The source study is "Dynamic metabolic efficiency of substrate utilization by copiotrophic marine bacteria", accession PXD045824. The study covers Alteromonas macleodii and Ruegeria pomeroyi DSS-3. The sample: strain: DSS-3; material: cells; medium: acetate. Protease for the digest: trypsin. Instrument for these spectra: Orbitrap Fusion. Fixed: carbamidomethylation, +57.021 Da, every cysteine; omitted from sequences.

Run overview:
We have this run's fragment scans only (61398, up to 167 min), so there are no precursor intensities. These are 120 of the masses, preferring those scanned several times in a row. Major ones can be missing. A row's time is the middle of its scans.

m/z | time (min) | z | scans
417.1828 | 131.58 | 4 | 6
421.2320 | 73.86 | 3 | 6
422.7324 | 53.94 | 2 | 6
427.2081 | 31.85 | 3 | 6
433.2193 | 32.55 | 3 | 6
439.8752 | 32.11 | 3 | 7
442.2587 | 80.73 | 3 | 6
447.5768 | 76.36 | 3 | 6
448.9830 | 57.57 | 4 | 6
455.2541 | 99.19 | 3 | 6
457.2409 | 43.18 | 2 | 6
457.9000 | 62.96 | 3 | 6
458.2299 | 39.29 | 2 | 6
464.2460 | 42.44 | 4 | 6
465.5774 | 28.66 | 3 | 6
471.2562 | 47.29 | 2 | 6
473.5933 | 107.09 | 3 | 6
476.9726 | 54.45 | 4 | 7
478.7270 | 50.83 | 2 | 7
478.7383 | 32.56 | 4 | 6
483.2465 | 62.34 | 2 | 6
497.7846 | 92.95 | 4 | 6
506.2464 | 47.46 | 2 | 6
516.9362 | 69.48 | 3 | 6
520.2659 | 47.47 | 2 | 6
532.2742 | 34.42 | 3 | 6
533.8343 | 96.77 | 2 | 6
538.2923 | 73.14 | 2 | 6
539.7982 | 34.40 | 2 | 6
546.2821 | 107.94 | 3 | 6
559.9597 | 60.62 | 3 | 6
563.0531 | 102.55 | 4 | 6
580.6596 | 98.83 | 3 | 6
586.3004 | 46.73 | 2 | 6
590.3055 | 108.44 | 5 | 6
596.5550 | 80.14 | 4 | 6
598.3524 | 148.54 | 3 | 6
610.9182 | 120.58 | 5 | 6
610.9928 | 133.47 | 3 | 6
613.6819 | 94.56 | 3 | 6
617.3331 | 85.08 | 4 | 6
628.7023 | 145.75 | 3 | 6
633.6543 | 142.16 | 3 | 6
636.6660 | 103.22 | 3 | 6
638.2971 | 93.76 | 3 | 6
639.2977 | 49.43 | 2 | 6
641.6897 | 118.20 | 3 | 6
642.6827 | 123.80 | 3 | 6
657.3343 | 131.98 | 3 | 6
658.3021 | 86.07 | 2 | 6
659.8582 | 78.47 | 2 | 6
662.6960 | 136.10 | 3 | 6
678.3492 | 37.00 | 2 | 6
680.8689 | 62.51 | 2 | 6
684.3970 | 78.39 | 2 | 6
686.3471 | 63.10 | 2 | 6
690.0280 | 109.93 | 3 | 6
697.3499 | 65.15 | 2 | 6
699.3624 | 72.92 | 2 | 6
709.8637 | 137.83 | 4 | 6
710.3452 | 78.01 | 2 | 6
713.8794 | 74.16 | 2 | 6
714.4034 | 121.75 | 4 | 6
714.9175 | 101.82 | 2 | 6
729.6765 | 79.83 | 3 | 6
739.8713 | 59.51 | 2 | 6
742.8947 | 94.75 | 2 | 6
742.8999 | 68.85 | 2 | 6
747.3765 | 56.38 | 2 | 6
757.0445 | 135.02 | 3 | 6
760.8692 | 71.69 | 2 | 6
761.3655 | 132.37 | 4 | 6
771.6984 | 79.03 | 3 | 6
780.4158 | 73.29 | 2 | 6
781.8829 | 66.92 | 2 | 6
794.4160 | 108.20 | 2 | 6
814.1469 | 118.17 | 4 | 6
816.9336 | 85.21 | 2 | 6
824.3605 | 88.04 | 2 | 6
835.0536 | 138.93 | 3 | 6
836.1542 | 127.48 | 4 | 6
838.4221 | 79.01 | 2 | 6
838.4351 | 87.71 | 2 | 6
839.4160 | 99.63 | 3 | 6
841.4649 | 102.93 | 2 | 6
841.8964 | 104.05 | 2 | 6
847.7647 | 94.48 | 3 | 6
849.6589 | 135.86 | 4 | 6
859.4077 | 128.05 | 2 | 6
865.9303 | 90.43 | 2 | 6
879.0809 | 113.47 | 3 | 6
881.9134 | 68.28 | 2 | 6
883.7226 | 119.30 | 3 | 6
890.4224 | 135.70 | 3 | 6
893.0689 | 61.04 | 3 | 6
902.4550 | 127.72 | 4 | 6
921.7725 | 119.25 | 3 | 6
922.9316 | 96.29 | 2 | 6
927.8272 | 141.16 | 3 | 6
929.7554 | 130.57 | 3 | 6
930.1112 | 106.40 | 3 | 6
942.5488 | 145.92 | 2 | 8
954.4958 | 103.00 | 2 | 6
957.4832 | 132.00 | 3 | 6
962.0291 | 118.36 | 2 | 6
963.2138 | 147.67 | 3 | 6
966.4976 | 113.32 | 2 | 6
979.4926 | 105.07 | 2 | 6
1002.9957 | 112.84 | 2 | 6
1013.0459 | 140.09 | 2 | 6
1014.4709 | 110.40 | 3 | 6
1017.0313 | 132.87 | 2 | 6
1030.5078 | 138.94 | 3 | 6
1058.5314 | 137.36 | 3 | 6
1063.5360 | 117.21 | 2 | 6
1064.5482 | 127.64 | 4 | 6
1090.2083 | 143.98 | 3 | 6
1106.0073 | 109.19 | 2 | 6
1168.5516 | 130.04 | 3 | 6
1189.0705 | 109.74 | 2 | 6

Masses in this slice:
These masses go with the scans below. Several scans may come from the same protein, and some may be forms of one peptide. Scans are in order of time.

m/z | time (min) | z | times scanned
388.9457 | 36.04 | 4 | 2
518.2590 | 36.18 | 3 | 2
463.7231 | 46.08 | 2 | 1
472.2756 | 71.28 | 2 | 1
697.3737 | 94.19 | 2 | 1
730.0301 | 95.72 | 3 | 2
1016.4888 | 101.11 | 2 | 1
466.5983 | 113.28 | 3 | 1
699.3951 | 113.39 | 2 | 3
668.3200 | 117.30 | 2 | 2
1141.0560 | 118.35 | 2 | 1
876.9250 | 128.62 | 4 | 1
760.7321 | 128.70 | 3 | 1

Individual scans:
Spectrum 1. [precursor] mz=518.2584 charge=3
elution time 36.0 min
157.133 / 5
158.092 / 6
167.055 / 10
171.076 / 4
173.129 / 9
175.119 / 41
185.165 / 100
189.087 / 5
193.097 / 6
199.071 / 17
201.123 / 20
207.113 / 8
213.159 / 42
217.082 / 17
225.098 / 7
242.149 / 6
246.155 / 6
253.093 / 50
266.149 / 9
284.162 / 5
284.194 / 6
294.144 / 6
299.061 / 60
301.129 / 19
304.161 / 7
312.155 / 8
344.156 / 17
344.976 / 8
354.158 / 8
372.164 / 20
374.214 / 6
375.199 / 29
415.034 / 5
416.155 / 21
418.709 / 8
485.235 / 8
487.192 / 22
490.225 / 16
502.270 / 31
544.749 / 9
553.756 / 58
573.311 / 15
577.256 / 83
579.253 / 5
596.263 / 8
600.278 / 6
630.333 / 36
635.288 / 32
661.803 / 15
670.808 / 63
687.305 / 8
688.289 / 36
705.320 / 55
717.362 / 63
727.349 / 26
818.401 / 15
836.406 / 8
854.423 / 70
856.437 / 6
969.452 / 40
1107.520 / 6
Match: VLAYHDHSGAGAQAR (confidence 0.99)
Annotated peaks: {"175.119": "y1", "246.155": "y2", "374.214": "y3", "502.270": "y5", "573.311": "y6", "630.333": "y7", "717.362": "y8", "854.423": "y9", "969.452": "y10", "485.235": "y10²⁺", "553.756": "y11²⁺", "635.288": "y12²⁺", "670.808": "y13²⁺", "727.349": "y14²⁺", "213.159": "b2", "284.194": "b3", "836.406": "b7", "418.709": "b7²⁺", "158.092": "y1-NH3", "544.749": "y11-H2O²⁺", "661.803": "y13-H2O²⁺", "818.401": "b7-H2O", "185.165": "a2", "225.098": "internal HS", "253.093": "internal HD", "301.129": "internal YH", "372.164": "internal AYH", "416.155": "internal YHD", "487.192": "internal AYHD"}
Another precursor seems to contribute: ESIQSDAER/2 at m/z 517.74, with b2 217.082, y2 304.161, y3 375.199, y4 490.225, y5 577.256, y6 705.320

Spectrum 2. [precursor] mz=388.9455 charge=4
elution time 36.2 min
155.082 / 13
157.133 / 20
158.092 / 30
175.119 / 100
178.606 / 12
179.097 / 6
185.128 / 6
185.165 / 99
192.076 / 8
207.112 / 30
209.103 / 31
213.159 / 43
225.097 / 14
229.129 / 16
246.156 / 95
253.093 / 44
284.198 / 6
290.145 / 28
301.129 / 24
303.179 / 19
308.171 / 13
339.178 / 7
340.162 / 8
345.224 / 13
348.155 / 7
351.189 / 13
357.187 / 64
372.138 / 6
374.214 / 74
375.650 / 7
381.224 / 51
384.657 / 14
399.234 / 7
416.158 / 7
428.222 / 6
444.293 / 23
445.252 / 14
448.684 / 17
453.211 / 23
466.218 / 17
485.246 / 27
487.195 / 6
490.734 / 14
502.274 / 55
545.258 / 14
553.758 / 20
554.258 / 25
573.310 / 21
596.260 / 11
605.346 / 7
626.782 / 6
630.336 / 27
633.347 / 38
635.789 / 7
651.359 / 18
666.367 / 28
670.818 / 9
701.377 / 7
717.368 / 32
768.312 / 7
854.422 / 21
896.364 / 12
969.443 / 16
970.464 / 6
Same neutral mass as scan 1, in a different charge state and at about the same time. The peaks in common include scan 1's y5, y6, y7, y8, y9, y10, y11²⁺ and y13²⁺.
Match: VLAYHDHSGAGAQAR (confidence 0.99)
Annotated peaks: {"175.119": "y1", "246.156": "y2", "374.214": "y3", "445.252": "y4", "502.274": "y5", "573.310": "y6", "630.336": "y7", "717.368": "y8", "854.422": "y9", "969.443": "y10", "553.758": "y11²⁺", "670.818": "y13²⁺", "213.159": "b2", "284.198": "b3", "490.734": "b9²⁺", "158.092": "y1-NH3", "229.129": "y2-NH3", "357.187": "y3-NH3", "179.097": "y3-NH3²⁺", "428.222": "y4-NH3", "485.246": "y5-NH3", "626.782": "y12-NH3²⁺", "453.211": "b8-H2O²⁺", "185.165": "a2", "157.133": "internal LA-CO", "185.128": "internal LA", "225.097": "internal HS", "253.093": "internal HD", "301.129": "internal YH", "416.158": "internal YHD", "487.195": "internal AYHD", "554.258": "y11²⁺ M+1"}
Another precursor seems to contribute: GRHDPCVGIR/3 at m/z 389.53, with y3 345.224, b3 351.189, y4 444.293, b4 466.218, y6 701.377

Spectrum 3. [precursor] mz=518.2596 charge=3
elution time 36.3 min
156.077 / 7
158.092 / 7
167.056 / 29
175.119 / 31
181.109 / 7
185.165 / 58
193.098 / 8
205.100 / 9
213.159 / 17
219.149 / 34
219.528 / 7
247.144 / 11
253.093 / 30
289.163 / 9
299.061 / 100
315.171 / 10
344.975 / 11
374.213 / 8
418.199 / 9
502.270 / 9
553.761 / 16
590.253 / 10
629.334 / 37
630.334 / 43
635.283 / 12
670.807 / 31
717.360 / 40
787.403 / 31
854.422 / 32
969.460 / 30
Same precursor as scan 1 and at about the same time. The peaks in common include scan 1's y5, y7, y8, y9, y10, y11²⁺, y12²⁺ and y13²⁺.
Match: VLAYHDHSGAGAQAR (confidence 0.99)
Annotated peaks: {"175.119": "y1", "374.213": "y3", "502.270": "y5", "630.334": "y7", "717.360": "y8", "854.422": "y9", "969.460": "y10", "553.761": "y11²⁺", "635.283": "y12²⁺", "670.807": "y13²⁺", "213.159": "b2", "158.092": "y1-NH3", "185.165": "a2", "253.093": "internal HD"}

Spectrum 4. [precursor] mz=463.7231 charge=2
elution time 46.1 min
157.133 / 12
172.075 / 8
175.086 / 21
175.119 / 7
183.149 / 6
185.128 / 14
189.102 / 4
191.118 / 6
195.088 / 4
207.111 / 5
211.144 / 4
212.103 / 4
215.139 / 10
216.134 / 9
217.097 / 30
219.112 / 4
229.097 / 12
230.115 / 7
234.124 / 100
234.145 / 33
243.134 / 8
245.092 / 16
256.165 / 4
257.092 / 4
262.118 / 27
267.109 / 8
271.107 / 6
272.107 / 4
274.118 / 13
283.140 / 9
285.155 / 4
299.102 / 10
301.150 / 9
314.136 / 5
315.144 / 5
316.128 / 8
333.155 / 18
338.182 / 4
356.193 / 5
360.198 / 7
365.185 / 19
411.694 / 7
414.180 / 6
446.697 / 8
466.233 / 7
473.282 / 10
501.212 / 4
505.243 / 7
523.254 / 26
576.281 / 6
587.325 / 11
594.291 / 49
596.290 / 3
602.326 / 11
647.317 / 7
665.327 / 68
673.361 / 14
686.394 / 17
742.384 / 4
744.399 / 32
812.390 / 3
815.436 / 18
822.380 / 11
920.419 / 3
Match: NFAAGTMSK (confidence 0.99)
Annotated peaks: {"234.145": "y2", "365.185": "y3", "466.233": "y4", "523.254": "y5", "594.291": "y6", "665.327": "y7", "812.390": "y8", "262.118": "b2", "333.155": "b3", "216.134": "y2-H2O", "505.243": "y5-H2O", "576.281": "y6-H2O", "647.317": "y7-H2O", "245.092": "b2-NH3", "315.144": "b3-H2O", "316.128": "b3-NH3", "234.124": "a2", "191.118": "internal FA-CO", "212.103": "internal AGT-H2O", "219.112": "internal FA", "230.115": "internal AGT", "301.150": "internal AAGT"}

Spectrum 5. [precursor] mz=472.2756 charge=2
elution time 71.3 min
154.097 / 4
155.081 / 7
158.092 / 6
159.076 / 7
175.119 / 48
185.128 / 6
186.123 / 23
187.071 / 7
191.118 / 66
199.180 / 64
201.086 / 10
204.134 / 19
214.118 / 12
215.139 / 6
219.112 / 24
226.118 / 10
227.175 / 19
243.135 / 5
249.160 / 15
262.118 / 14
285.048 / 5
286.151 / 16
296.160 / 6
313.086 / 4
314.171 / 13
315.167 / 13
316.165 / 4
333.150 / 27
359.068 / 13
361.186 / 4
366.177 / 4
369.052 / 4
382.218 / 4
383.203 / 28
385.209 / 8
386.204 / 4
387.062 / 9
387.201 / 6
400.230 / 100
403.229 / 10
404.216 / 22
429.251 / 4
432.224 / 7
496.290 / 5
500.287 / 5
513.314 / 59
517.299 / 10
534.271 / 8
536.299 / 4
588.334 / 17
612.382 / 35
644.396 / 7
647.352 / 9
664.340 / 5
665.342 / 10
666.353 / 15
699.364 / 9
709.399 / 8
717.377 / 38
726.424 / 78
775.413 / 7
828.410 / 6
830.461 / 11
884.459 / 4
Match: LLEALAEGK (confidence 0.99)
Annotated peaks: {"204.134": "y2", "404.216": "y4", "517.299": "y5", "588.334": "y6", "717.377": "y7", "830.461": "y8", "227.175": "b2", "186.123": "y2-H2O", "315.167": "y3-H2O", "386.204": "y4-H2O", "699.364": "y7-H2O", "199.180": "a2", "296.160": "internal LEA-H2O", "314.171": "internal LEA", "385.209": "internal EALA"}
Another precursor seems to contribute: AFNVIPQR/2 at m/z 472.77, with y1 175.119, b2 219.112, y3 400.230, b4 432.224, y4 513.314, y5 612.382, y6 726.424

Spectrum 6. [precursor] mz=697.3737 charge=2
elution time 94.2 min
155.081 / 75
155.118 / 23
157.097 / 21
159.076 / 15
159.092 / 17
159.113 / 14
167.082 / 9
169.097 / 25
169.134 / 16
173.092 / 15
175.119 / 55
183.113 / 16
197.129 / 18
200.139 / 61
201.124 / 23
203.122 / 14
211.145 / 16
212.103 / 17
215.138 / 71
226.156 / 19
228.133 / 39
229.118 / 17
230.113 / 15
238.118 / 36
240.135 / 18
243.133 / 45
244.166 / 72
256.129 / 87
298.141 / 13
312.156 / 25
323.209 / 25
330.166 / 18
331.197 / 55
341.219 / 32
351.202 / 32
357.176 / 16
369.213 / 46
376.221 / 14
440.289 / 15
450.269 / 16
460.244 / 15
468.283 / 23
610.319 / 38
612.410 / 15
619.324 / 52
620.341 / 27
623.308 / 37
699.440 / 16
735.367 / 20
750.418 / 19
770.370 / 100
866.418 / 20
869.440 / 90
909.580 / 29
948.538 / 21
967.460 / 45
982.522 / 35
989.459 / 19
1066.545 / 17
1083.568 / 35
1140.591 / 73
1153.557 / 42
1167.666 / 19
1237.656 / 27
Match: GVPGTLVFYESPK (confidence 0.99)
Annotated peaks: {"244.166": "y2", "331.197": "y3", "460.244": "y4", "623.308": "y5", "770.370": "y6", "869.440": "y7", "982.522": "y8", "1083.568": "y9", "1140.591": "y10", "1237.656": "y11", "619.324": "y11²⁺", "157.097": "b2", "1066.545": "y9-NH3", "610.319": "y11-H2O²⁺", "226.156": "a3", "238.118": "internal PGT-H2O", "256.129": "internal PGT", "369.213": "internal PGTL", "468.283": "internal PGTLV"}
Another precursor seems to contribute: LESVTMDMLGTAK/2 at m/z 698.34, with b2 243.133, b3 330.166, y4 376.221, y6 620.341, y7 735.367, y9 967.460, y11 1153.557

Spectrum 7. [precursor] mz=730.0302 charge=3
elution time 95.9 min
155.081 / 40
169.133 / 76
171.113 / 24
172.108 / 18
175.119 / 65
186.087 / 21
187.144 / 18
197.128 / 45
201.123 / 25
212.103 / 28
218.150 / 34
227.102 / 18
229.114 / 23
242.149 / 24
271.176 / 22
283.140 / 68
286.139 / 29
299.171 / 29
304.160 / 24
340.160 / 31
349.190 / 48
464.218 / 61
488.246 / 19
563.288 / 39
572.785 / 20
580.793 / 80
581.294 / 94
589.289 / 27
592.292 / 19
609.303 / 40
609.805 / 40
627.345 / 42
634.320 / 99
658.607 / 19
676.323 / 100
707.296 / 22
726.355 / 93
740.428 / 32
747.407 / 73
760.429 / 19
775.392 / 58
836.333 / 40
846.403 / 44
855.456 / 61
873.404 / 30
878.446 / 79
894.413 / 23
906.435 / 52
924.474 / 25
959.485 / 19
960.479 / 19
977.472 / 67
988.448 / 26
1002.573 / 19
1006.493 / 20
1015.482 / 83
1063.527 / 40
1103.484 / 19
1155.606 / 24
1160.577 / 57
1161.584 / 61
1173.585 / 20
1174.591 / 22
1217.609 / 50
Match: RVEELIDCPVAMVSTSPER (confidence 0.99)
Annotated peaks: {"175.119": "y1", "304.160": "y2", "488.246": "y4", "589.289": "y5", "676.323": "y6", "775.392": "y7", "906.435": "y8", "977.472": "y9", "1173.585": "y11", "627.345": "b5", "740.428": "b6", "855.456": "b7", "1015.482": "b8", "286.139": "internal TSP", "1174.591": "y11 M+1"}
Another precursor seems to contribute: GALGPGQMIAVDMAK/2 at m/z 729.87, with y2 218.150, b3 242.149, b4 299.171, y3 349.190, y4 464.218, y5 563.288, y6 634.320, y7 747.407, y8 878.446, y10 1063.527, y11 1160.577

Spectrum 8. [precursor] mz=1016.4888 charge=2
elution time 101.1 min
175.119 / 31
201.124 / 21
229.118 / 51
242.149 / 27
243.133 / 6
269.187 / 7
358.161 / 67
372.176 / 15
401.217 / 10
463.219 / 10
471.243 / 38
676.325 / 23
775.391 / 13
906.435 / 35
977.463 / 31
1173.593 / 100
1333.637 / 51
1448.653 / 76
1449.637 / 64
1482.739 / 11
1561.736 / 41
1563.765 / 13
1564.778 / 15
Compared with scan 7, this peptide measures about 156.11 Da lighter. The peaks in common include that scan's y1, y6, y7, y8, y9 and y11. Shifted by that mass: that scan's b5 to 471.243 (b4 here).
Match: VEELIDCPVAMVSTSPER (confidence 0.99)
Annotated peaks: {"175.119": "y1", "401.217": "y3", "676.325": "y6", "775.391": "y7", "906.435": "y8", "977.463": "y9", "1173.593": "y11", "1333.637": "y12", "1448.653": "y13", "1561.736": "y14", "229.118": "b2", "358.161": "b3", "471.243": "b4", "201.124": "a2", "243.133": "internal EL", "372.176": "internal EEL"}

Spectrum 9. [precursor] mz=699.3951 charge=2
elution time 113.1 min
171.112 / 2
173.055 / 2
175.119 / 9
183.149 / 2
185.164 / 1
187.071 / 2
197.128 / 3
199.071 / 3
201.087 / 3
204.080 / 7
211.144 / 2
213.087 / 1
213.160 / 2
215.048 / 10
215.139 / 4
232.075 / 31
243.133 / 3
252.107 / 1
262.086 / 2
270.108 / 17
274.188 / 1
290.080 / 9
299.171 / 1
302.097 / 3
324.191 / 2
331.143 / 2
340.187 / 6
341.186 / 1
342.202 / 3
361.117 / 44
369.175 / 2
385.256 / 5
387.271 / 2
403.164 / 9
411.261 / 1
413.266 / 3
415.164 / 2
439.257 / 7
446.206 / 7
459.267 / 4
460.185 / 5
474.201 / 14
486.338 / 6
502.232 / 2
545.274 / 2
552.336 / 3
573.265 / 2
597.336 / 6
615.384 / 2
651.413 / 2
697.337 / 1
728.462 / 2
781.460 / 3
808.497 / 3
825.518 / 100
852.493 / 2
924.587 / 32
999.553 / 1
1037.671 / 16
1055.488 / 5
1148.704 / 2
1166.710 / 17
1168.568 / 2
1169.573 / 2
Match: ACEIVPLEVIVR (confidence 0.99)
Annotated peaks: {"175.119": "y1", "274.188": "y2", "387.271": "y3", "486.338": "y4", "615.384": "y5", "728.462": "y6", "825.518": "y7", "413.266": "y7²⁺", "924.587": "y8", "1037.671": "y9", "1166.710": "y10", "232.075": "b2", "361.117": "b3", "474.201": "b4", "573.265": "b5", "808.497": "y7-NH3", "1148.704": "y10-H2O", "204.080": "a2", "446.206": "a4", "545.274": "a5", "183.149": "internal PL-CO", "185.164": "internal IV-CO", "197.128": "internal VP", "211.144": "internal PL", "213.160": "internal IV", "215.139": "internal EI-CO", "243.133": "internal EI", "262.086": "internal CE-CO", "290.080": "internal CE", "324.191": "internal EIV-H2O", "340.187": "internal PLE", "342.202": "internal EIV", "403.164": "internal CEI", "439.257": "internal EIVP", "502.232": "internal CEIV", "552.336": "internal PLEVI"}

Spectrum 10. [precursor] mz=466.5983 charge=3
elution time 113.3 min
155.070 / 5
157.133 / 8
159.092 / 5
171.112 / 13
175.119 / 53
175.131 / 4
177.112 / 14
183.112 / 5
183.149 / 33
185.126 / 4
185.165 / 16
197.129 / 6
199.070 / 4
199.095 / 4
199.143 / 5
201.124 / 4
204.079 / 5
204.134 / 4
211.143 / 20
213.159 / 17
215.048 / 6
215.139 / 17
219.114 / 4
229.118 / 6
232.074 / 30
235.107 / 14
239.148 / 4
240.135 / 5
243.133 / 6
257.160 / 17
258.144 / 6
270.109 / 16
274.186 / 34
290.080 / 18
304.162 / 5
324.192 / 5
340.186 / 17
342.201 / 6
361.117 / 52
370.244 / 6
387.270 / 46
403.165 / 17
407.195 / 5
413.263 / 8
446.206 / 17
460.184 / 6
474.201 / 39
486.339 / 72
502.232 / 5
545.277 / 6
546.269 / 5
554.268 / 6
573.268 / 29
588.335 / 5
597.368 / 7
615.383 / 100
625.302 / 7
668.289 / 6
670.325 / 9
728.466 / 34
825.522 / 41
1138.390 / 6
Same neutral mass as scan 9, at another charge and at about the same time. Recurring here: that scan's y1, y2, y3, y4, y5, y6, y7 and y7²⁺.
Match: ACEIVPLEVIVR (confidence 0.99)
Annotated peaks: {"175.119": "y1", "274.186": "y2", "387.270": "y3", "486.339": "y4", "615.383": "y5", "728.466": "y6", "825.522": "y7", "413.263": "y7²⁺", "232.074": "b2", "361.117": "b3", "474.201": "b4", "573.268": "b5", "670.325": "b6", "257.160": "y2-NH3", "370.244": "y3-NH3", "597.368": "y5-H2O", "204.079": "a2", "446.206": "a4", "545.277": "a5", "183.149": "internal PL-CO", "185.165": "internal IV-CO", "197.129": "internal VP", "201.124": "internal EV-CO", "211.143": "internal PL", "213.159": "internal IV", "215.139": "internal EI-CO", "229.118": "internal EV", "243.133": "internal EI", "290.080": "internal CE", "324.192": "internal EIV-H2O", "340.186": "internal PLE", "342.201": "internal EIV", "403.165": "internal CEI", "502.232": "internal CEIV"}

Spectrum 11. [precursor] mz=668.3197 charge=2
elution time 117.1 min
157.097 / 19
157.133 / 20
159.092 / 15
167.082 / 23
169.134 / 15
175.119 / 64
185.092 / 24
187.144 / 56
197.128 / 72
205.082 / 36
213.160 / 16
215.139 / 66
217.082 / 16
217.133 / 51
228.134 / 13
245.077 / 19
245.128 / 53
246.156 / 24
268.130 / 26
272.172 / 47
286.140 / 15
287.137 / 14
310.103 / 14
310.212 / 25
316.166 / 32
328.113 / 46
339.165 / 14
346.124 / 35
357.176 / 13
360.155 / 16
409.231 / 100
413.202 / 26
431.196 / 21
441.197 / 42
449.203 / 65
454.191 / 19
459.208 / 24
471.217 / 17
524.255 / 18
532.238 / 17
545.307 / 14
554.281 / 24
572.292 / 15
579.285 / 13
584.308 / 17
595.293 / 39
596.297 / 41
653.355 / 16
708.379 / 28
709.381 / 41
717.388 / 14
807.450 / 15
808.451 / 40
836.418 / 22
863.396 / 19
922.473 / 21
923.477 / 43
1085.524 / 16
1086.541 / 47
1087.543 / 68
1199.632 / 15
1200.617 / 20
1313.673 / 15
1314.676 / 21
Match: EDTILVTDPFAD (confidence 0.99)
Annotated peaks: {"205.082": "y2", "449.203": "y4", "245.077": "b2", "346.124": "b3", "459.208": "b4", "572.292": "b5", "431.196": "y4-H2O", "328.113": "b3-H2O", "441.197": "b4-H2O", "554.281": "b5-H2O", "653.355": "b6-H2O", "217.082": "a2"}

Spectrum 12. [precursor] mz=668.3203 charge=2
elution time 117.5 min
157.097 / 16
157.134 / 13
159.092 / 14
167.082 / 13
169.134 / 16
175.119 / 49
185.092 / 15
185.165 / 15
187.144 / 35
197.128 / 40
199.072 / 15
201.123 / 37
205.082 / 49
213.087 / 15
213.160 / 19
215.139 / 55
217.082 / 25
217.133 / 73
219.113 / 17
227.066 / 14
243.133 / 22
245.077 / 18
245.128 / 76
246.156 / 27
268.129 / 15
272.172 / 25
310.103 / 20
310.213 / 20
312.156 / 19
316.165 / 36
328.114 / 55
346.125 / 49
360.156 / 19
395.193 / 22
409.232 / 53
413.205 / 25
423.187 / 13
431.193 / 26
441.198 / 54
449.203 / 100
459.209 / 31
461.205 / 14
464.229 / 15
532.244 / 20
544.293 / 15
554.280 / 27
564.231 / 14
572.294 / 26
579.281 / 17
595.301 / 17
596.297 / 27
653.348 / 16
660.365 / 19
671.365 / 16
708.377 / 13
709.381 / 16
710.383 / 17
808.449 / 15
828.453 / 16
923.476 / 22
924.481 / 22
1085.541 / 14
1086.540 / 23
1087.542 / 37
Same precursor as scan 11 and at about the same time. The peaks in common include scan 11's b2, b3, b4, b5, y2 and y4.
Match: EDTILVTDPFAD (confidence 0.99)
Annotated peaks: {"205.082": "y2", "449.203": "y4", "564.231": "y5", "245.077": "b2", "346.125": "b3", "459.209": "b4", "572.294": "b5", "671.365": "b6", "431.193": "y4-H2O", "227.066": "b2-H2O", "328.114": "b3-H2O", "441.198": "b4-H2O", "554.280": "b5-H2O", "653.348": "b6-H2O", "217.082": "a2", "316.165": "internal PFA", "360.156": "internal DPF", "413.205": "internal VTDP", "461.205": "internal TDPF"}

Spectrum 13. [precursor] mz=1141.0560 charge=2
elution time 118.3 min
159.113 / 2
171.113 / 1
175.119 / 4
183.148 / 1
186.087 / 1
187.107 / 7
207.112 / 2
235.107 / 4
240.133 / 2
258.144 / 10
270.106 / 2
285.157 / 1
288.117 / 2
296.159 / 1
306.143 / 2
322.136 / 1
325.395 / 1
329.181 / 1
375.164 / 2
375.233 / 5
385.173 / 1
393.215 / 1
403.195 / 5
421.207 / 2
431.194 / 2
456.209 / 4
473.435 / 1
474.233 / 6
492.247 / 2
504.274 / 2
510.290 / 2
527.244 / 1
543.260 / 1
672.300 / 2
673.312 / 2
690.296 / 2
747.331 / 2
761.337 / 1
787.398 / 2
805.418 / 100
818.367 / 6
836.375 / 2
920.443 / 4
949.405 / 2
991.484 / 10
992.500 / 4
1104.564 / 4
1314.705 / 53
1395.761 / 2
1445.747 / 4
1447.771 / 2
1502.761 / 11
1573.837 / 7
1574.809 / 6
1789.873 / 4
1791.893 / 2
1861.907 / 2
Match: SVAYASEAGMPLIADPGFELSR (confidence 0.99)
Annotated peaks: {"175.119": "y1", "375.233": "y3", "504.274": "y4", "805.418": "y7", "920.443": "y8", "991.484": "y9", "1104.564": "y10", "1314.705": "y12", "1445.747": "y13", "1502.761": "y14", "787.398": "y15²⁺", "1789.873": "y17", "187.107": "b2", "258.144": "b3", "421.207": "b4", "492.247": "b5", "836.375": "b9", "240.133": "b3-H2O", "403.195": "b4-H2O", "474.233": "b5-H2O", "761.337": "b8-H2O", "818.367": "b9-H2O", "949.405": "b10-H2O", "159.113": "a2", "393.215": "a4", "171.113": "internal VA", "207.112": "internal AY-CO", "235.107": "internal AY", "270.106": "internal DPG", "288.117": "internal ASE", "306.143": "internal AYA", "431.194": "internal PGFE", "510.290": "internal PLIAD"}

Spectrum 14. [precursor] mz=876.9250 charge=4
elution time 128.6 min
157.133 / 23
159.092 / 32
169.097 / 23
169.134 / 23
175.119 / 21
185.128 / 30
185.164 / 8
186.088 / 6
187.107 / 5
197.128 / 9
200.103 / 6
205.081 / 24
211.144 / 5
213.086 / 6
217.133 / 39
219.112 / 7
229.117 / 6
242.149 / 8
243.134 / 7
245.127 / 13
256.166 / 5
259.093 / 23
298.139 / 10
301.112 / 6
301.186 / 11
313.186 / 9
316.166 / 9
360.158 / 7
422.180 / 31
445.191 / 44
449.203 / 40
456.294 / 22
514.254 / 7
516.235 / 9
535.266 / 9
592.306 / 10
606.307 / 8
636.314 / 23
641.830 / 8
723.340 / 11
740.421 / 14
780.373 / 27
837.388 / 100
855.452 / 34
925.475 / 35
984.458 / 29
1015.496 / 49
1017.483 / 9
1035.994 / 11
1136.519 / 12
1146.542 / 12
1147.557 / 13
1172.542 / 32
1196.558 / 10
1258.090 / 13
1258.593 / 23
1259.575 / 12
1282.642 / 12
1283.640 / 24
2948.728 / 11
Relative to scan 7, the neutral mass is about 1316.60 Da heavier. Recurring here: scan 7's b6, b7 and b8.
Match: RVEELIDCPVAMVSTSPEREDTILVTDPFAD (confidence 0.90)
Annotated peaks: {"205.081": "y2", "449.203": "y4", "1147.557": "y21²⁺", "514.254": "b4", "740.421": "b6", "855.452": "b7", "1015.496": "b8", "606.307": "b10²⁺", "1282.642": "b11", "641.830": "b11²⁺", "1258.090": "b22²⁺", "316.166": "internal PFA", "1258.593": "b22²⁺ M+1"}

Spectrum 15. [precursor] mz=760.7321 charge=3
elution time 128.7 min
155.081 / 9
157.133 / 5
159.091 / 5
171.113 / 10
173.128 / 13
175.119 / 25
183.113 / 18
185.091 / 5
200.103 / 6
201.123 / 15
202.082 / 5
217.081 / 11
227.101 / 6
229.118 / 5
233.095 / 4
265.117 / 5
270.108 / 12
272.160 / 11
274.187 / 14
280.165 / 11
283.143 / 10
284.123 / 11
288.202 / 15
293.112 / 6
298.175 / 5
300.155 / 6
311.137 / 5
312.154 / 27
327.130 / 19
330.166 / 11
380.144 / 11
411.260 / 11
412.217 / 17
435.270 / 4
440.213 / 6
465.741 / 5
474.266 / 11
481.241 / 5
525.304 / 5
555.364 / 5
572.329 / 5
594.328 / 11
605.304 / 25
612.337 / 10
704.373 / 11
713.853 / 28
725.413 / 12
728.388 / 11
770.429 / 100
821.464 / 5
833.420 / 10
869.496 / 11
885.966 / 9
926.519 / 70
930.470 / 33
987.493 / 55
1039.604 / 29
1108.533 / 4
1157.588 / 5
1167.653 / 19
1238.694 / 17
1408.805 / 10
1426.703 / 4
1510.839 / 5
Match: LSEYFMTGLAQIGVPTHFIR (confidence 0.99)
Annotated peaks: {"175.119": "y1", "288.202": "y2", "435.270": "y3", "572.329": "y4", "770.429": "y6", "869.496": "y7", "926.519": "y8", "1039.604": "y9", "1167.653": "y10", "1238.694": "y11", "1408.805": "y13", "201.123": "b2", "330.166": "b3", "885.966": "y16-NH3²⁺", "183.113": "b2-H2O", "312.154": "b3-H2O", "173.128": "a2", "171.113": "internal GL", "200.103": "internal AQ", "217.081": "internal SE", "233.095": "internal MT", "265.117": "internal EY-CO", "272.160": "internal TGL", "280.165": "internal VPT-H2O", "283.143": "internal YF-CO", "293.112": "internal EY", "298.175": "internal VPT", "311.137": "internal YF", "380.144": "internal SEY"}

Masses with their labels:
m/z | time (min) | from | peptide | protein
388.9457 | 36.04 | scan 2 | VLAYHDHSGAGAQAR | rsmI
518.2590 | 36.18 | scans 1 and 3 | VLAYHDHSGAGAQAR | rsmI
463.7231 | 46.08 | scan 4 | NFAAGTMSK | purC
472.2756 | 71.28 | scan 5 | LLEALAEGK | rsmI
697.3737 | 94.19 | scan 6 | GVPGTLVFYESPK | rsmI
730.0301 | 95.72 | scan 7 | RVEELIDCPVAMVSTSPER | purA
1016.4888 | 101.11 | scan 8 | VEELIDCPVAMVSTSPER | purA
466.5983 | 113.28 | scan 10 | ACEIVPLEVIVR | purC
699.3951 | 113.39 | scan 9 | ACEIVPLEVIVR | purC
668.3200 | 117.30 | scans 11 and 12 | EDTILVTDPFAD | purA
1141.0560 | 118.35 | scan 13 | SVAYASEAGMPLIADPGFELSR | rsmI
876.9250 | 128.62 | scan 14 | RVEELIDCPVAMVSTSPEREDTILVTDPFAD | purA
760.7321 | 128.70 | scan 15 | LSEYFMTGLAQIGVPTHFIR | purC

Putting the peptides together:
- Scans 1, 2, 3, 5, 6 and 13: 4 peptides of Ribosomal RNA small subunit methyltransferase I (rsmI, Q5LWE3). These scans cover residues 63-108 and 162-174 of its 285 residues.
- Scans 4, 9, 10 and 15: 3 peptides of Phosphoribosylaminoimidazole-succinocarboxamide synthase (purC, Q5LS81). These scans cover residues 53-72 and 83-103 of its 251 residues.
- Scans 7, 8, 11, 12 and 14: 4 peptides of Adenylosuccinate synthetase (purA, Q5LTU4). These scans cover residues 400-430 of its 430 residues.